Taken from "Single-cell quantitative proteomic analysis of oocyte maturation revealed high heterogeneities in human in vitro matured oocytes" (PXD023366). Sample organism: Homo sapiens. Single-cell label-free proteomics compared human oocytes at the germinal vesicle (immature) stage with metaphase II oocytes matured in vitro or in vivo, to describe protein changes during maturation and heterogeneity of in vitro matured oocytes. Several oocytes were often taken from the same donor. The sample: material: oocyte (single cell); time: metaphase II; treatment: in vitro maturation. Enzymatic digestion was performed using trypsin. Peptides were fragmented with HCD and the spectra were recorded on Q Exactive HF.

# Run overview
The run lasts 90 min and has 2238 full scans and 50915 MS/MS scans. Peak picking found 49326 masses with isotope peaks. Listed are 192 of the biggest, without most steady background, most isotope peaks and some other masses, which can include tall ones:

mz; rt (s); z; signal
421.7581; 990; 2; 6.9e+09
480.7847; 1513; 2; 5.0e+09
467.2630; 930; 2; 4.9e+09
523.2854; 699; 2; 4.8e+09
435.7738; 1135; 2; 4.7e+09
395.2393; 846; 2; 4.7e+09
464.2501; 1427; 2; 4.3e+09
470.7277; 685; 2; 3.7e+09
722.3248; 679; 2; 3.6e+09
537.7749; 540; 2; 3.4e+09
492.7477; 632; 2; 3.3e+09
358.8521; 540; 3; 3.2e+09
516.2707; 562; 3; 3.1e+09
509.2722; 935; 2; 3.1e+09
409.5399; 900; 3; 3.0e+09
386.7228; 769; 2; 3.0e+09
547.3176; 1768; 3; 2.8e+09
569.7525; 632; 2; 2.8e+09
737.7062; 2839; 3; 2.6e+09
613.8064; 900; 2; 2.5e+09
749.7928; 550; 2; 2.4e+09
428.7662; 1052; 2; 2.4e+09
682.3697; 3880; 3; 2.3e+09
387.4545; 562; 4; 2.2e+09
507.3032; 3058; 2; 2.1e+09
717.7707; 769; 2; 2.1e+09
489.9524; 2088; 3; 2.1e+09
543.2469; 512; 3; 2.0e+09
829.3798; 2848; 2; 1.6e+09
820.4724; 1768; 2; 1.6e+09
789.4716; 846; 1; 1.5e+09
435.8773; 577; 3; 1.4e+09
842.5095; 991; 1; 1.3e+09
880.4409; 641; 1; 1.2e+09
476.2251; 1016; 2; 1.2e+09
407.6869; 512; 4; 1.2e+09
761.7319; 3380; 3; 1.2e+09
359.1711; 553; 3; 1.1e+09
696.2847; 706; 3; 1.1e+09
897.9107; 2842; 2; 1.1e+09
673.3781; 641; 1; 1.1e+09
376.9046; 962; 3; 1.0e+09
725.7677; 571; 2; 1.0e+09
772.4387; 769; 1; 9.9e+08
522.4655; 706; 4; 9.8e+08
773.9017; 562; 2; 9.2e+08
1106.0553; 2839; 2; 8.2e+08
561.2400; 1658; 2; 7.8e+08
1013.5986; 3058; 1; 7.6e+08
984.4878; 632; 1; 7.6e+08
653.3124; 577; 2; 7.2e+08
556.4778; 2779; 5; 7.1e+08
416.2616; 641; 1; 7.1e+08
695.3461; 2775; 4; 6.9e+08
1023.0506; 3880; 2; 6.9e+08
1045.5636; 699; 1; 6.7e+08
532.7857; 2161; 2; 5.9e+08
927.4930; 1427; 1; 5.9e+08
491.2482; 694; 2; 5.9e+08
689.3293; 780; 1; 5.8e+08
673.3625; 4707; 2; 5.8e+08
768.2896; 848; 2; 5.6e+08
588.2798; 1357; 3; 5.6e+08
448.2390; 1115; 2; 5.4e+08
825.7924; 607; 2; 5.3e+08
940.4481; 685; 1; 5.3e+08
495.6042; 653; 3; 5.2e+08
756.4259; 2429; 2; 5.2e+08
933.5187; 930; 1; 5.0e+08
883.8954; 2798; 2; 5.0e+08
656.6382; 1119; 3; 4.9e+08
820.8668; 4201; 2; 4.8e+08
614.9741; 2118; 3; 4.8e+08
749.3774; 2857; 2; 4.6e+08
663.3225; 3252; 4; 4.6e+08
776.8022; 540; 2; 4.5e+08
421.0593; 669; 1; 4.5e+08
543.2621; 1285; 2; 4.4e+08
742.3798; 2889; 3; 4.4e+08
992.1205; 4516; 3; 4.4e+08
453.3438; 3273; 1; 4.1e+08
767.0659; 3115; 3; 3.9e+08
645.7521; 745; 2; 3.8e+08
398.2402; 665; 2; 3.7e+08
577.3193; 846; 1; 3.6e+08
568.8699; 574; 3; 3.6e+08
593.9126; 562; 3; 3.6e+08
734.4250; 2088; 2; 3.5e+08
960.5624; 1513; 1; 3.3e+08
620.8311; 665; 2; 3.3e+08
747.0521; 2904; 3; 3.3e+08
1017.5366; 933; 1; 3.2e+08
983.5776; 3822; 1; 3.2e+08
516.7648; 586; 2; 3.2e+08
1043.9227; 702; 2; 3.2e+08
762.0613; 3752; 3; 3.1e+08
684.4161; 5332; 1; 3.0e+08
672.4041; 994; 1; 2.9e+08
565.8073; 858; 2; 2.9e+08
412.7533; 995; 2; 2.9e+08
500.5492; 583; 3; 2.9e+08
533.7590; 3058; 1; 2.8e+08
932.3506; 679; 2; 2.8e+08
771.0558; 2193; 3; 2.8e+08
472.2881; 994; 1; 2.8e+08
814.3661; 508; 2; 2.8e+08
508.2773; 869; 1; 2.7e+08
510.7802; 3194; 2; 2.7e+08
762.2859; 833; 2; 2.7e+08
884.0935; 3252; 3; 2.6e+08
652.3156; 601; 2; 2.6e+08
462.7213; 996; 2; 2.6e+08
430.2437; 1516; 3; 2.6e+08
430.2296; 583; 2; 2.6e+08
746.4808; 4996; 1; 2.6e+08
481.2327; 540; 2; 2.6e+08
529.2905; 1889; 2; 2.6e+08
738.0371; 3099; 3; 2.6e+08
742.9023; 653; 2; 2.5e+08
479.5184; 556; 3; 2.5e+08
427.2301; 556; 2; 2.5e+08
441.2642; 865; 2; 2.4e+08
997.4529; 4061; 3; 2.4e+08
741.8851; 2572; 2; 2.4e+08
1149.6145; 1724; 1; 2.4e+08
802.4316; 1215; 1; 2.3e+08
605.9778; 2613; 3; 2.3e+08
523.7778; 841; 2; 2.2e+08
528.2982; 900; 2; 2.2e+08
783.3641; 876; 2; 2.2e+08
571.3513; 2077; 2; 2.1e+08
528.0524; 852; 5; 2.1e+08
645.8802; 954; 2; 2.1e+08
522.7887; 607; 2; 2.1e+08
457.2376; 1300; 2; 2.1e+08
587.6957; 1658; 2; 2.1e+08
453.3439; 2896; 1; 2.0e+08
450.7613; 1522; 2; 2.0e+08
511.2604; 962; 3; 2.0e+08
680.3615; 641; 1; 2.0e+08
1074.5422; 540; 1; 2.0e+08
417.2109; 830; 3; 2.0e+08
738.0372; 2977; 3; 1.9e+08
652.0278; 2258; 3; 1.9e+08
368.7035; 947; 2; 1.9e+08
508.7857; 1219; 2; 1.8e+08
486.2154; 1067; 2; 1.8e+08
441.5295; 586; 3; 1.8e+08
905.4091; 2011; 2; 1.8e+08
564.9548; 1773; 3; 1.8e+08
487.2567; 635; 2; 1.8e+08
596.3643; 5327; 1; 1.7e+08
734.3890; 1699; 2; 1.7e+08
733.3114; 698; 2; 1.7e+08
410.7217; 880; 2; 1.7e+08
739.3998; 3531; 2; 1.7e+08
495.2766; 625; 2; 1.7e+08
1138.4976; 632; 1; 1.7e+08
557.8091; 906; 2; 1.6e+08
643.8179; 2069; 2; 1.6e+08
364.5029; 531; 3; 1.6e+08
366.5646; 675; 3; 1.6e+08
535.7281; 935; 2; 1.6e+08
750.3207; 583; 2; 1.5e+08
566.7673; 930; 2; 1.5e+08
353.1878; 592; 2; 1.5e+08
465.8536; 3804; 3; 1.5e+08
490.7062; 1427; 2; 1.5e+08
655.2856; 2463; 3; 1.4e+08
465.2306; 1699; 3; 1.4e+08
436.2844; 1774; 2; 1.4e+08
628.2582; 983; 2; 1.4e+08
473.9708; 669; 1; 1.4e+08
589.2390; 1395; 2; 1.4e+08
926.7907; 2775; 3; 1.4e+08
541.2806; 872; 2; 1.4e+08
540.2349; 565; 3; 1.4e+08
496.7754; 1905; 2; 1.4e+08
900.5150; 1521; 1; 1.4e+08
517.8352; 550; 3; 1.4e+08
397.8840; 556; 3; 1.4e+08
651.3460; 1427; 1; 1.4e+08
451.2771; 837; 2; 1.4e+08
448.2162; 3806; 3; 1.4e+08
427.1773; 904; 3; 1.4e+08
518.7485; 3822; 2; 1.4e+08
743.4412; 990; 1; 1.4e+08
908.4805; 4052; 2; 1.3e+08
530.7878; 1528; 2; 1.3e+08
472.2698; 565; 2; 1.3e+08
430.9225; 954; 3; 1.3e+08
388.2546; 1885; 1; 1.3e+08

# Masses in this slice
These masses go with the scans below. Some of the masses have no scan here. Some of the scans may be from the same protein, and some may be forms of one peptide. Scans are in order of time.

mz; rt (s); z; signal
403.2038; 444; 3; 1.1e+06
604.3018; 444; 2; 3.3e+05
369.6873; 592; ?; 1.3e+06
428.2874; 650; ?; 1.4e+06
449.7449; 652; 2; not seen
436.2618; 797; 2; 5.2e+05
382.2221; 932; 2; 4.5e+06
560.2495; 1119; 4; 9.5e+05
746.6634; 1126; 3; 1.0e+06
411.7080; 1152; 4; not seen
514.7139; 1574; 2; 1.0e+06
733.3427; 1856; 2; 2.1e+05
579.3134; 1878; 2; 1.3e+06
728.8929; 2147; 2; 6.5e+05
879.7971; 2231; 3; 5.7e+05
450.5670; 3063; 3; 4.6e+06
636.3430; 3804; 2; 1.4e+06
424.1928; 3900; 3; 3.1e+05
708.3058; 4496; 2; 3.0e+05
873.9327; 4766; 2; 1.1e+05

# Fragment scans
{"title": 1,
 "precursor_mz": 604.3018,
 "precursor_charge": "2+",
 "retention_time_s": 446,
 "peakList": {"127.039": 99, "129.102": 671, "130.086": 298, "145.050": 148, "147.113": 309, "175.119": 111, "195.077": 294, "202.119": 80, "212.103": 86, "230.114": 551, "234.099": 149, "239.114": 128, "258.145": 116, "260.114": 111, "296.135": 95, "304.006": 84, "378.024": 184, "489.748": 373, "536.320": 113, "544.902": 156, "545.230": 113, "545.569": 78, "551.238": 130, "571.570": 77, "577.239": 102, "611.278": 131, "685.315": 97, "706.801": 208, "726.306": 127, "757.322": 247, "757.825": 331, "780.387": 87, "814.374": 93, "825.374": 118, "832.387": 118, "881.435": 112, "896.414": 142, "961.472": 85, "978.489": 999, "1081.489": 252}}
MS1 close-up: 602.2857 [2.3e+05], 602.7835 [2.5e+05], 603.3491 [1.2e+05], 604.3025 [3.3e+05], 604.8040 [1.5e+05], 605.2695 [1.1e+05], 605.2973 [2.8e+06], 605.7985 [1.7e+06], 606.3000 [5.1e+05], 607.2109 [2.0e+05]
Peptide call: TQPTEDNKFK [0.99]
Source protein: DNA (cytosine-5)-methyltransferase 1 (DNMT1, P26358)
Peak identities: 978.49 is y(8) | 129.10 is y(1)-H2O | 230.11 is b(2) | 489.75 is y(8)^2 | 147.11 is y(1) | 130.09 is y(1)-NH3 | 896.41 is b(8)-H2O | 536.32 is y(4) | 881.44 is y(7) | 685.32 is internal-PTEDNK | 780.39 is y(6) | 212.10 is b(2)-H2O | 202.12 is a(2)

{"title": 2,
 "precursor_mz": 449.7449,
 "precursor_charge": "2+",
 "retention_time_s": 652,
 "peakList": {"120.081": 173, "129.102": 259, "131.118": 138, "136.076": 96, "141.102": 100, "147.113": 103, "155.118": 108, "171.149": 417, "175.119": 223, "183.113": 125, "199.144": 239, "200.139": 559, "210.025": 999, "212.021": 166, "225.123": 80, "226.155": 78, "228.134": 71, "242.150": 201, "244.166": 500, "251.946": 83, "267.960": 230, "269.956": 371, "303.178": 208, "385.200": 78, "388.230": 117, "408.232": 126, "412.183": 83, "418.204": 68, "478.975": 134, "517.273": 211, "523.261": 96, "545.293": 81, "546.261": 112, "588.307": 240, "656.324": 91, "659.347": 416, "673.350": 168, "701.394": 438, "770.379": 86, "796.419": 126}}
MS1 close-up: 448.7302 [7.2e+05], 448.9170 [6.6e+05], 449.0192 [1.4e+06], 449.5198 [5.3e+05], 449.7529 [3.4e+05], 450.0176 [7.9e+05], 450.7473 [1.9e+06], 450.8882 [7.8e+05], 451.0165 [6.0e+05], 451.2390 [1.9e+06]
Peptide call: KAENPSPR [0.90]
Source protein: Denticleless protein homolog (DTL, Q9NZJ0)
Peak identities: 200.14 is b(2) | 175.12 is y(1) | 183.11 is b(2)-NH3 | 523.26 is b(5)-NH3 | 770.38 is y(7)

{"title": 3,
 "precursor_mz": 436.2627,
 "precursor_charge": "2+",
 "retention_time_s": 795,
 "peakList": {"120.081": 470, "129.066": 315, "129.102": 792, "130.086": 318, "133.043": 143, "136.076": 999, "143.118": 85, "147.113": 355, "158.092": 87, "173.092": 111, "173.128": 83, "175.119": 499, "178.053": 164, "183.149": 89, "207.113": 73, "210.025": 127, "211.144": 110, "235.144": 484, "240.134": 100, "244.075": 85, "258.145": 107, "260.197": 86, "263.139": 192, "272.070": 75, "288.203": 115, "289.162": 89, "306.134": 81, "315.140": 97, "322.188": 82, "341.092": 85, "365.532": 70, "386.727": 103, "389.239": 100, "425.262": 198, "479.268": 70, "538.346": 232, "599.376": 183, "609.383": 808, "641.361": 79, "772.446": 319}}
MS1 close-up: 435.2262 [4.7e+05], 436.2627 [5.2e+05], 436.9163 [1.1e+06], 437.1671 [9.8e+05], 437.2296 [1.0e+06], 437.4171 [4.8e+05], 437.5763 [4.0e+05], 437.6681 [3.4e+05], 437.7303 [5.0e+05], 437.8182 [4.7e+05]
Peptide call: VYALHLR [0.99]
Source protein: ATP-dependent RNA helicase DHX58 (DHX58, Q96C10)
Peak identities: 136.08 is Imm-Y | 609.38 is y(5) | 175.12 is y(1) | 235.14 is a(2) | 772.45 is y(6) | 538.35 is y(4) | 425.26 is y(3) | 263.14 is b(2) | 288.20 is y(2) | 386.73 is y(6)^2 | 158.09 is y(1)-NH3 | 322.19 is internal-ALH

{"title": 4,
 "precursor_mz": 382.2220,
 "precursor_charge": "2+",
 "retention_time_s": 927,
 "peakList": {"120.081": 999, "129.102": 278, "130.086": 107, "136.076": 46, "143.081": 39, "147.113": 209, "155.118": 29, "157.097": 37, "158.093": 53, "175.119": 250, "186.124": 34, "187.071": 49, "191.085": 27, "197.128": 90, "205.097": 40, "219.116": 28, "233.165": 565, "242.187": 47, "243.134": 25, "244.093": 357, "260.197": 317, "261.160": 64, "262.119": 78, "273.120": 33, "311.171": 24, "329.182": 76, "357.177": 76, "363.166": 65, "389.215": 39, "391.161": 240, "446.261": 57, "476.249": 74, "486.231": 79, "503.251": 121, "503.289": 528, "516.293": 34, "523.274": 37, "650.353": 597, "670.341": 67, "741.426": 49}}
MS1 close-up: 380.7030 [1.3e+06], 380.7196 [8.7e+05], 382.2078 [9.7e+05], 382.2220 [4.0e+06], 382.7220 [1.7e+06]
Peptide call: IFGGEIK [0.99]
Source protein: Protein disulfide-isomerase (P4HB, P07237)
Peak identities: 120.08 is Imm-F | 650.35 is y(6) | 233.17 is a(2) | 244.09 is internal-GGE | 260.20 is y(2) | 129.10 is y(1)-H2O | 391.16 is internal-FGGE | 147.11 is y(1) | 130.09 is y(1)-NH3 | 486.23 is b(5)-H2O | 262.12 is internal-FGG | 357.18 is internal-GGEI | 261.16 is b(2) | 446.26 is y(4) | 187.07 is internal-GE | 242.19 is y(2)-H2O | 205.10 is internal-FG | 243.13 is internal-EI

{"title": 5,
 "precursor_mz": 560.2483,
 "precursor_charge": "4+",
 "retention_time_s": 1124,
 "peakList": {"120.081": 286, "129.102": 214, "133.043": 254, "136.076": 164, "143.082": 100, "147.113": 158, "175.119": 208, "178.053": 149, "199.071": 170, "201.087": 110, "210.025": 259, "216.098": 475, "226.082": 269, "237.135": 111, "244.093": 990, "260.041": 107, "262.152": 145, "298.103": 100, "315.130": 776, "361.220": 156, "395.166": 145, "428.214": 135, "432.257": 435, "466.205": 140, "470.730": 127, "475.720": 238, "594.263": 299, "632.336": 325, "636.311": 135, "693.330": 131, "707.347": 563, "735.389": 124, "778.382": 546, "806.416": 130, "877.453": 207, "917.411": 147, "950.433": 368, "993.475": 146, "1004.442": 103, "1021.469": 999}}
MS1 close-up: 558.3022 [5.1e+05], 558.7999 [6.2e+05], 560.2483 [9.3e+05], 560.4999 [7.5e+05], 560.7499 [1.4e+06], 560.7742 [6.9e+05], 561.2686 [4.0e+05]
Peptide call: PKHEFSVDMTC[Carbamidomethyl]GGC[Carbamidomethyl]AEAVSR [0.90]
Source protein: Copper transport protein ATOX1 (ATOX1, O00244)
Peak identities: 432.26 is y(4) | 632.34 is y(6) | 120.08 is Imm-F | 133.04 is Imm-C(cam) | 175.12 is y(1) | 361.22 is y(3) | 262.15 is y(2) | 470.73 is b(8)^2

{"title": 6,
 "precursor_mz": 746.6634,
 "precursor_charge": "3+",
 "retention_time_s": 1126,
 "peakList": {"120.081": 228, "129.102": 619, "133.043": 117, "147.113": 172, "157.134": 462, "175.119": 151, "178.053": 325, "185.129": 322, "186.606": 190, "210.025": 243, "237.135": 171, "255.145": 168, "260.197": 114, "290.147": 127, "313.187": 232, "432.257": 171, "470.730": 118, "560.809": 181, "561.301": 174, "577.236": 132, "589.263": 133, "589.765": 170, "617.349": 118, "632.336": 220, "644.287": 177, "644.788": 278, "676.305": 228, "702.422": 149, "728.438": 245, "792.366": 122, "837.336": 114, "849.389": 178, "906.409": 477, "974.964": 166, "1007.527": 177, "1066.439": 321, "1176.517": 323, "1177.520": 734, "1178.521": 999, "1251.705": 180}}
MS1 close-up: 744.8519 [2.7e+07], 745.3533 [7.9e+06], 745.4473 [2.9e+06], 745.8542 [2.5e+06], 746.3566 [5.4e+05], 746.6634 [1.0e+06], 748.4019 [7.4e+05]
The same neutral mass as scan 5, in a different charge state and at about the same time. Shared peaks include that scan's b(8)^2, y(1), y(4) and y(6).
Peptide call: PKHEFSVDMTC[Carbamidomethyl]GGC[Carbamidomethyl]AEAVSR [0.90]
Source protein: Copper transport protein ATOX1 (ATOX1, O00244)
Peak identities: 906.41 is y(9) | 1066.44 is y(10) | 120.08 is Imm-F | 632.34 is y(6) | 849.39 is y(8) | 561.30 is y(5) | 432.26 is y(4) | 175.12 is y(1) | 792.37 is y(7) | 470.73 is b(8)^2 | 133.04 is Imm-C(cam)

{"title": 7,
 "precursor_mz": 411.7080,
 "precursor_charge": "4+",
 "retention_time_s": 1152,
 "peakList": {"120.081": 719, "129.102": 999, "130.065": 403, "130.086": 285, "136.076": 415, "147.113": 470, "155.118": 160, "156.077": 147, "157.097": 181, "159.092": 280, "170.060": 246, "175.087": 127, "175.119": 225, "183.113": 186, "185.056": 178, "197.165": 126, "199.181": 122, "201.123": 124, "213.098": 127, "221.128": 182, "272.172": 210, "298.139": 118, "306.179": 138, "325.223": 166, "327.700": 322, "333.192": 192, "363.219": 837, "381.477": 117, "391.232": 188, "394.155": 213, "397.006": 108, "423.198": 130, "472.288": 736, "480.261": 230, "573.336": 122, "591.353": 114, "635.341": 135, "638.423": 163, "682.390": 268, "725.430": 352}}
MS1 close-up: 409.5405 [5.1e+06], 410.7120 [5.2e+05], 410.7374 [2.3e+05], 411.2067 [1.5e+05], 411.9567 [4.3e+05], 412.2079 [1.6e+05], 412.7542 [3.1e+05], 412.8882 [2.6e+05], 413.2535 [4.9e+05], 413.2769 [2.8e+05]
Peptide call: KIADDKYNDTFWK [0.90]
Source protein: Endoplasmin (HSP90B1, P14625)
Peak identities: 129.10 is y(1)-H2O | 120.08 is Imm-F | 147.11 is y(1) | 136.08 is Imm-Y | 130.09 is y(1)-NH3 | 159.09 is Imm-W | 480.26 is y(3) | 333.19 is y(2)

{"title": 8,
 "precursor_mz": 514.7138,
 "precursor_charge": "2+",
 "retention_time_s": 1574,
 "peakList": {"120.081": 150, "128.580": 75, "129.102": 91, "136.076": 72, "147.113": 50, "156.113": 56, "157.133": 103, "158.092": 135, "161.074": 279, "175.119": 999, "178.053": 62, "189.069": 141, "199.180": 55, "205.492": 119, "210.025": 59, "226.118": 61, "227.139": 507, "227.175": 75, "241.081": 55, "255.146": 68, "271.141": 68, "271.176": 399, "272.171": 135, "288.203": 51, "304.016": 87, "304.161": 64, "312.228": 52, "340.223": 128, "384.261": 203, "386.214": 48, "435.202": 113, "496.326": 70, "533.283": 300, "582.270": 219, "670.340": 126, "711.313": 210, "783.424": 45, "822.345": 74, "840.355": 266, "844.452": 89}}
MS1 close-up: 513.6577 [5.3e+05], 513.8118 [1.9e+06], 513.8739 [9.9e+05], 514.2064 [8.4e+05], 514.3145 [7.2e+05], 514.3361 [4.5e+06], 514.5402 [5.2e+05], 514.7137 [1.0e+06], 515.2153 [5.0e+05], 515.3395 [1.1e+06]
Peptide call: GMEEFMER [0.99]
Source protein: Bone morphogenetic protein 15 (BMP15, O95972)
Peak identities: 175.12 is y(1) | 161.07 is a(2) | 840.36 is y(6) | 582.27 is y(4) | 711.31 is y(5) | 120.08 is Imm-F | 189.07 is b(2) | 158.09 is y(1)-NH3 | 435.20 is y(3) | 822.35 is y(6)-H2O | 304.16 is y(2)

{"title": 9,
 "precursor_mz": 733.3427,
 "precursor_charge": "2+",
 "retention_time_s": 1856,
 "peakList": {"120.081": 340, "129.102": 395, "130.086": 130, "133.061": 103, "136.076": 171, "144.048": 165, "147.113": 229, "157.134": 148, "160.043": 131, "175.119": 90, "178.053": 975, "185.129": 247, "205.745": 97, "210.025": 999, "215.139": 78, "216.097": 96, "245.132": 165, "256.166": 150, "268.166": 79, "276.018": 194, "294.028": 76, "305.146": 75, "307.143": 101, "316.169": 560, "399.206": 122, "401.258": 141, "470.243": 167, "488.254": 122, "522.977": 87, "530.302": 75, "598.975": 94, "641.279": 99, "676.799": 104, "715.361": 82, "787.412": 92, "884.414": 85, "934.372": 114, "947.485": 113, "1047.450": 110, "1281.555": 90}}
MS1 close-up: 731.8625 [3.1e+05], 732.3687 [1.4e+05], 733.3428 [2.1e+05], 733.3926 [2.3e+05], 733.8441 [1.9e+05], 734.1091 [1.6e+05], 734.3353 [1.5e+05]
Peptide call: IAAYLQSDQFC[Carbamidomethyl]K + a sodium ion in place of a proton (+21.982 Da) (site open) [0.90]
Source protein: Glutathione S-transferase Mu 3 (GSTM3, P21266)
Peak identities: 129.10 is y(1)-H2O | 120.08 is Imm-F | 185.13 is b(2) | 147.11 is y(1) | 136.08 is Imm-Y | 256.17 is b(3) | 157.13 is a(2) | 130.09 is y(1)-NH3 | 934.37 is y(7) | 1047.45 is y(8) | 676.80 is y(11)^2 | 307.14 is y(2) | 641.28 is y(10)^2 | 1281.56 is y(10) | 884.41 is b(8)

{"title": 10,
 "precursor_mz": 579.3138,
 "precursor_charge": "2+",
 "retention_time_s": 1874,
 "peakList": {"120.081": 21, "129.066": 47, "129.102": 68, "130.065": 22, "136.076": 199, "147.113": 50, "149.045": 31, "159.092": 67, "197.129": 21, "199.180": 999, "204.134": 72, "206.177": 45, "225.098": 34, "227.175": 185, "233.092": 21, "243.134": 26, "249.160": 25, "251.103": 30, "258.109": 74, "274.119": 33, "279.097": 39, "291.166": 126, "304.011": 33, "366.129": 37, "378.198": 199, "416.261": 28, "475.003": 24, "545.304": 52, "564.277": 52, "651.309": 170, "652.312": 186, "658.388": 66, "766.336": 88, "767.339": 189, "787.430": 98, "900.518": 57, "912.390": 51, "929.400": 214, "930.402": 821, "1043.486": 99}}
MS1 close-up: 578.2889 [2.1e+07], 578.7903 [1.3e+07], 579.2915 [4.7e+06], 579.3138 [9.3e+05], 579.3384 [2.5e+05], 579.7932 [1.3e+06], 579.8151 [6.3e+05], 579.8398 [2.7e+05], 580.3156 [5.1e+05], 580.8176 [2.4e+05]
Peptide call: AGEIELELQR [0.90]
Source protein: Alanine aminotransferase 2 (GPT2, Q8TD30)
Peak identities: 787.43 is y(6) | 258.11 is b(3) | 658.39 is y(5) | 900.52 is y(7) | 545.30 is y(4) | 129.07 is b(2) | 416.26 is y(3)
Looks chimeric with: LIYDSWSSGK, 2+, precursor 578.28. Ions: 147.11 is y(1) | 204.13 is y(2) | 227.18 is b(2) | 291.17 is y(3) | 378.20 is y(4) | 564.28 is y(5) | 651.31 is y(6) | 766.34 is y(7) | 929.40 is y(8)

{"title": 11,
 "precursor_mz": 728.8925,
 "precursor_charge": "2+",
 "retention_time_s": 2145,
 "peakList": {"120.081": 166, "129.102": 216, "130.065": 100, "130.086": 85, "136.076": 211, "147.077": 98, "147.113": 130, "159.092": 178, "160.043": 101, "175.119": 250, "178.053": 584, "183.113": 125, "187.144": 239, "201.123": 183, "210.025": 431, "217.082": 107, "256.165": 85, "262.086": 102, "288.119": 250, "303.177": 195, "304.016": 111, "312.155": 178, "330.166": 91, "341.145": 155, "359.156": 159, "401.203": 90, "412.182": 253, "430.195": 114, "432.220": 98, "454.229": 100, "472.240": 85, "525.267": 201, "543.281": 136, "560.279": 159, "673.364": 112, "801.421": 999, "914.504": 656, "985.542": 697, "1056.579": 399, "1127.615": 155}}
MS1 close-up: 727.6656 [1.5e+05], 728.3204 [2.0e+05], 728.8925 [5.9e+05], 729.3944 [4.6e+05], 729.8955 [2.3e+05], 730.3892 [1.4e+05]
Peptide call: LSEAAALAGLQEQR [0.99]
Source protein: ATP-dependent RNA helicase DHX58 (DHX58, Q96C10)
Peak identities: 801.42 is y(7) | 985.54 is y(9) | 914.50 is y(8) | 1056.58 is y(10) | 175.12 is y(1) | 288.12 is internal-SEA | 525.27 is b(6)-H2O | 303.18 is y(2) | 201.12 is b(2) | 312.16 is b(3)-H2O | 560.28 is y(4) | 359.16 is internal-SEAA | 1127.62 is y(11) | 543.28 is b(6) | 183.11 is b(2)-H2O | 673.36 is y(5) | 217.08 is internal-SE | 454.23 is b(5)-H2O | 432.22 is y(3) | 330.17 is b(3) | 401.20 is b(4) | 472.24 is b(5) | 256.17 is internal-AAL

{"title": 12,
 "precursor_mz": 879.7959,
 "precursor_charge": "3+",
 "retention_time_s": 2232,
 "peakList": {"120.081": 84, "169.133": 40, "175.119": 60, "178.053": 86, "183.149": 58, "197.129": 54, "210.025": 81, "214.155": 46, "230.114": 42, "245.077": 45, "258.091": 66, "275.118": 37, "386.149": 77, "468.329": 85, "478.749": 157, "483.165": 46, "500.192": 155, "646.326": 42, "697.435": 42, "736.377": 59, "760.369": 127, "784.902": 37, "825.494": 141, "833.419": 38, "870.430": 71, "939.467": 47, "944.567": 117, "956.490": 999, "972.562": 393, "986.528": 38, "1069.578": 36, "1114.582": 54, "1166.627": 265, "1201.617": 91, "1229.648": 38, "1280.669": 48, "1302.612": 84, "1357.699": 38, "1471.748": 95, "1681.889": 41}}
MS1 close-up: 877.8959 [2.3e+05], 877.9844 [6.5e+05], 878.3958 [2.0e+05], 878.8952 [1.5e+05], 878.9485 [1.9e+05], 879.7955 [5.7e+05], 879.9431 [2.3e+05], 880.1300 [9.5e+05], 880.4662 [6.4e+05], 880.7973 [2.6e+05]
Peptide call: RVLVTQQFPC[Carbamidomethyl]QNPLPVNSGQAQR [0.99]
Source protein: Aurora kinase A (AURKA, O14965)
Peak identities: 956.49 is y(9) | 972.56 is b(8) | 1166.63 is y(11) | 478.75 is y(9)^2 | 500.19 is internal-PC[Carbamidomethyl]QN | 825.49 is b(7) | 760.37 is y(7) | 944.57 is a(8) | 1471.75 is b(12) | 468.33 is b(4) | 120.08 is b(2)-NH3^2 | 386.15 is internal-PC[Carbamidomethyl]Q | 258.09 is internal-PC[Carbamidomethyl] | 175.12 is y(1) | 736.38 is b(12)^2 | 197.13 is internal-PV | 1280.67 is y(12) | 939.47 is y(9)-NH3 | 646.33 is y(6) | 230.11 is internal-TQ | 697.44 is b(6) | 1681.89 is b(14) | 169.13 is internal-PV-CO | 1229.65 is b(10) | 1357.70 is b(11) | 784.90 is b(13)^2 | 1069.58 is y(10)

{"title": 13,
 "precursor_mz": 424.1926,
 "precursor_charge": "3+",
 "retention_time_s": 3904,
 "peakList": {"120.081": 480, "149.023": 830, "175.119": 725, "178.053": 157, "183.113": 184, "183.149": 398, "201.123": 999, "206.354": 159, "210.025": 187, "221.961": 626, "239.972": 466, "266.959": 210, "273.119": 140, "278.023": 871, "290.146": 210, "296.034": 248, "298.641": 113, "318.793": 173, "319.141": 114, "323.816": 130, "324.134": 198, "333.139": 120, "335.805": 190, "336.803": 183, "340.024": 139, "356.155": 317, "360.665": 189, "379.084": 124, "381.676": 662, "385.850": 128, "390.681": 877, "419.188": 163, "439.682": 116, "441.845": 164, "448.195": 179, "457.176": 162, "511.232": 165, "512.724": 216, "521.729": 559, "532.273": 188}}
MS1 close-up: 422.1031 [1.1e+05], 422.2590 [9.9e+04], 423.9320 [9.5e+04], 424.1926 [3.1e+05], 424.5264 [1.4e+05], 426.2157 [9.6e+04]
Peptide call: DLFDPIIEDR plus a calcium ion in place of two protons (+37.947 Da), site not determined [0.90]
Source protein: Creatine kinase B-type (CKB, P12277)
Peak identities: 201.12 is a(2) | 175.12 is y(1) | 521.73 is y(8)^2 | 120.08 is Imm-F | 512.72 is y(8)-H2O^2 | 290.15 is y(2) | 532.27 is y(4) | 448.20 is y(7)^2 | 419.19 is y(3) | 273.12 is y(2)-NH3 | 385.85 is y(9)^3 | 439.68 is y(7)-NH3^2

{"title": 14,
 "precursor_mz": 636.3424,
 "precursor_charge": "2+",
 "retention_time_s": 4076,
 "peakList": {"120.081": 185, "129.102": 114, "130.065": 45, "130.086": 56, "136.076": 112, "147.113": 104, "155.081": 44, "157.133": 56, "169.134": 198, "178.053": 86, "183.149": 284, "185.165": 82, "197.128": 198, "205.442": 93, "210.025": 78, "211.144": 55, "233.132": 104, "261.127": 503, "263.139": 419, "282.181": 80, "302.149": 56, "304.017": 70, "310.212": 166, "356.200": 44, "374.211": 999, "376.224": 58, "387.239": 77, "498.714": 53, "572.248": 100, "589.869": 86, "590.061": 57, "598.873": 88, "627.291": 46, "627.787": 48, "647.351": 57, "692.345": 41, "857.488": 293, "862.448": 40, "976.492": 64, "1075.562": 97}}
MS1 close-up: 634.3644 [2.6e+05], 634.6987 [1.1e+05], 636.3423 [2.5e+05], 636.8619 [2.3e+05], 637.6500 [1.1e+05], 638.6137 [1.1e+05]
Peptide call: PVVNAVIDDTTK [0.85]
Source protein: Dihydrolipoyllysine-residue succinyltransferase component of 2-oxoglutarate dehydrogenase complex, mitochondrial (DLST, P36957)
Peak identities: 169.13 is a(2) | 197.13 is b(2) | 129.10 is y(1)-H2O | 147.11 is y(1) | 1075.56 is y(10) | 976.49 is y(9) | 130.09 is y(1)-NH3 | 692.35 is y(6) | 862.45 is y(8)

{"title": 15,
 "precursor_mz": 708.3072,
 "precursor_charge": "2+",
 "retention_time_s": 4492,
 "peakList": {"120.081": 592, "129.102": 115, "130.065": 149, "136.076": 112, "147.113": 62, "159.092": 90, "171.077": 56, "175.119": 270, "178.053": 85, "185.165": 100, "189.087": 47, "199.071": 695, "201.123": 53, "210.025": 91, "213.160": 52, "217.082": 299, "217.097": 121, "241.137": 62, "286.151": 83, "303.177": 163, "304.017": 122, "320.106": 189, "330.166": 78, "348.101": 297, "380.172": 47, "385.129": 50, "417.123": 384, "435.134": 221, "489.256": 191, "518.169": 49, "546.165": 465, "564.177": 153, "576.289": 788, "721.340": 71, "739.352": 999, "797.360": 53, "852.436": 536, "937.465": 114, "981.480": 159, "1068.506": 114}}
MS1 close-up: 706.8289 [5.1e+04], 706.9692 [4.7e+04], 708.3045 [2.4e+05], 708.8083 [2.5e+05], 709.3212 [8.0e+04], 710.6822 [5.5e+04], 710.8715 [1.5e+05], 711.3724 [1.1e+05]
Peptide call: C[Pyro-carbamidomethyl]GFSELYSWQR [0.70]
Source protein: Isoleucine--tRNA ligase, mitochondrial (IARS2, Q9NSE4), if the peptide is right
Peak identities: 739.35 is y(5) | 576.29 is y(4) | 199.07 is internal-SE-H2O | 120.08 is Imm-F | 852.44 is y(6) | 546.17 is b(5)-H2O | 417.12 is b(4)-H2O | 217.08 is internal-SE | 348.10 is b(3) | 175.12 is y(1) | 435.13 is b(4) | 489.26 is y(3) | 320.11 is a(3) | 303.18 is y(2) | 981.48 is y(7) | 564.18 is b(5) | 1068.51 is y(8) | 136.08 is Imm-Y | 159.09 is Imm-W | 286.15 is y(2)-NH3 | 330.17 is internal-SEL | 721.34 is y(5)-H2O | 189.09 is internal-SE-CO

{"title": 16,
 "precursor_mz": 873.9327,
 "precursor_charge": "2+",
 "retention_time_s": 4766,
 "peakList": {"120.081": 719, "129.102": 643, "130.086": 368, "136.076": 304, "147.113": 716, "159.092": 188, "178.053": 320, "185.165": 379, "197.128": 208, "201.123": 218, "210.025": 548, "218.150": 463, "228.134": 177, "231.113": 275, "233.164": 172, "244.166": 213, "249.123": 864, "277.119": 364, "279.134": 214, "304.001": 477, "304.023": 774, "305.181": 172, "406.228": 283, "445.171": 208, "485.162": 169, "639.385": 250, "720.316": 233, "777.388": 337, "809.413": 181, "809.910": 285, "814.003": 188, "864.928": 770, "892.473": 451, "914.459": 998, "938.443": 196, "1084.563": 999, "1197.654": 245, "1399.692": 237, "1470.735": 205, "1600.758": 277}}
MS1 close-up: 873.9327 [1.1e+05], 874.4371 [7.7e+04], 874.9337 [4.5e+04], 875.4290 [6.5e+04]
Peptide call: EFADSLGIPFLETSAK + a sodium ion in place of a proton (+21.982 Da) (site open) [0.90]
Source protein: Ras-related protein Rab-1A (RAB1A, P62820) (or a close relative)
Peak identities: 1084.56 is y(10) | 914.46 is y(8) | 249.12 is a(2) | 864.93 is precursor-H2O^2 | 120.08 is Imm-F | 147.11 is y(1) | 129.10 is y(1)-H2O | 218.15 is y(2) | 130.09 is y(1)-NH3 | 277.12 is b(2) | 809.91 is y(15)^2 iso1 | 406.23 is y(4) | 1600.76 is b(15) | 1197.65 is y(11) | 1399.69 is y(13) | 720.32 is b(7) | 201.12 is y(2)-NH3 | 445.17 is b(4)-H2O | 1470.74 is y(14) | 809.41 is y(15)^2 | 305.18 is y(3)

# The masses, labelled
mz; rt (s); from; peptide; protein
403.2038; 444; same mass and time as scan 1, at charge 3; TQPTEDNKFK; DNMT1
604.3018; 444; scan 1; TQPTEDNKFK; DNMT1
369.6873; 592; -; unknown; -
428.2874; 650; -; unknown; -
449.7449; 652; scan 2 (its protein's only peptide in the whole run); KAENPSPR; DTL (rests on one peptide)
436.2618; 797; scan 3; VYALHLR; DHX58
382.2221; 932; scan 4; IFGGEIK; P4HB
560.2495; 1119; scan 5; PKHEFSVDMTC[Carbamidomethyl]GGC[Carbamidomethyl]AEAVSR; ATOX1
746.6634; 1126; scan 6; PKHEFSVDMTC[Carbamidomethyl]GGC[Carbamidomethyl]AEAVSR; ATOX1
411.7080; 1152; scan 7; KIADDKYNDTFWK; HSP90B1
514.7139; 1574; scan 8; GMEEFMER; BMP15
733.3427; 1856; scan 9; IAAYLQSDQFC[Carbamidomethyl]K, carrying a sodium ion in place of a proton (+21.982 Da) at an undetermined site; GSTM3
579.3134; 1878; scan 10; AGEIELELQR; GPT2
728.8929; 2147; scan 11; LSEAAALAGLQEQR; DHX58
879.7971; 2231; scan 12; RVLVTQQFPC[Carbamidomethyl]QNPLPVNSGQAQR; AURKA
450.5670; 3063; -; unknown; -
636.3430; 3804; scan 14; PVVNAVIDDTTK; DLST
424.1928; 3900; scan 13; DLFDPIIEDR, carrying a calcium ion in place of two protons (+37.947 Da) at an undetermined site; CKB
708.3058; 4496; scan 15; C[Pyro-carbamidomethyl]GFSELYSWQR (uncertain); IARS2, if the peptide is right
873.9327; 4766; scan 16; EFADSLGIPFLETSAK with a sodium ion in place of a proton (+21.982 Da); the site is not settled; RAB1A (or a close relative)

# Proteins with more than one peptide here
- Scans 3 and 11: 2 peptides of ATP-dependent RNA helicase DHX58 (DHX58, Q96C10). These scans cover residues 265-285 of its 678 residues.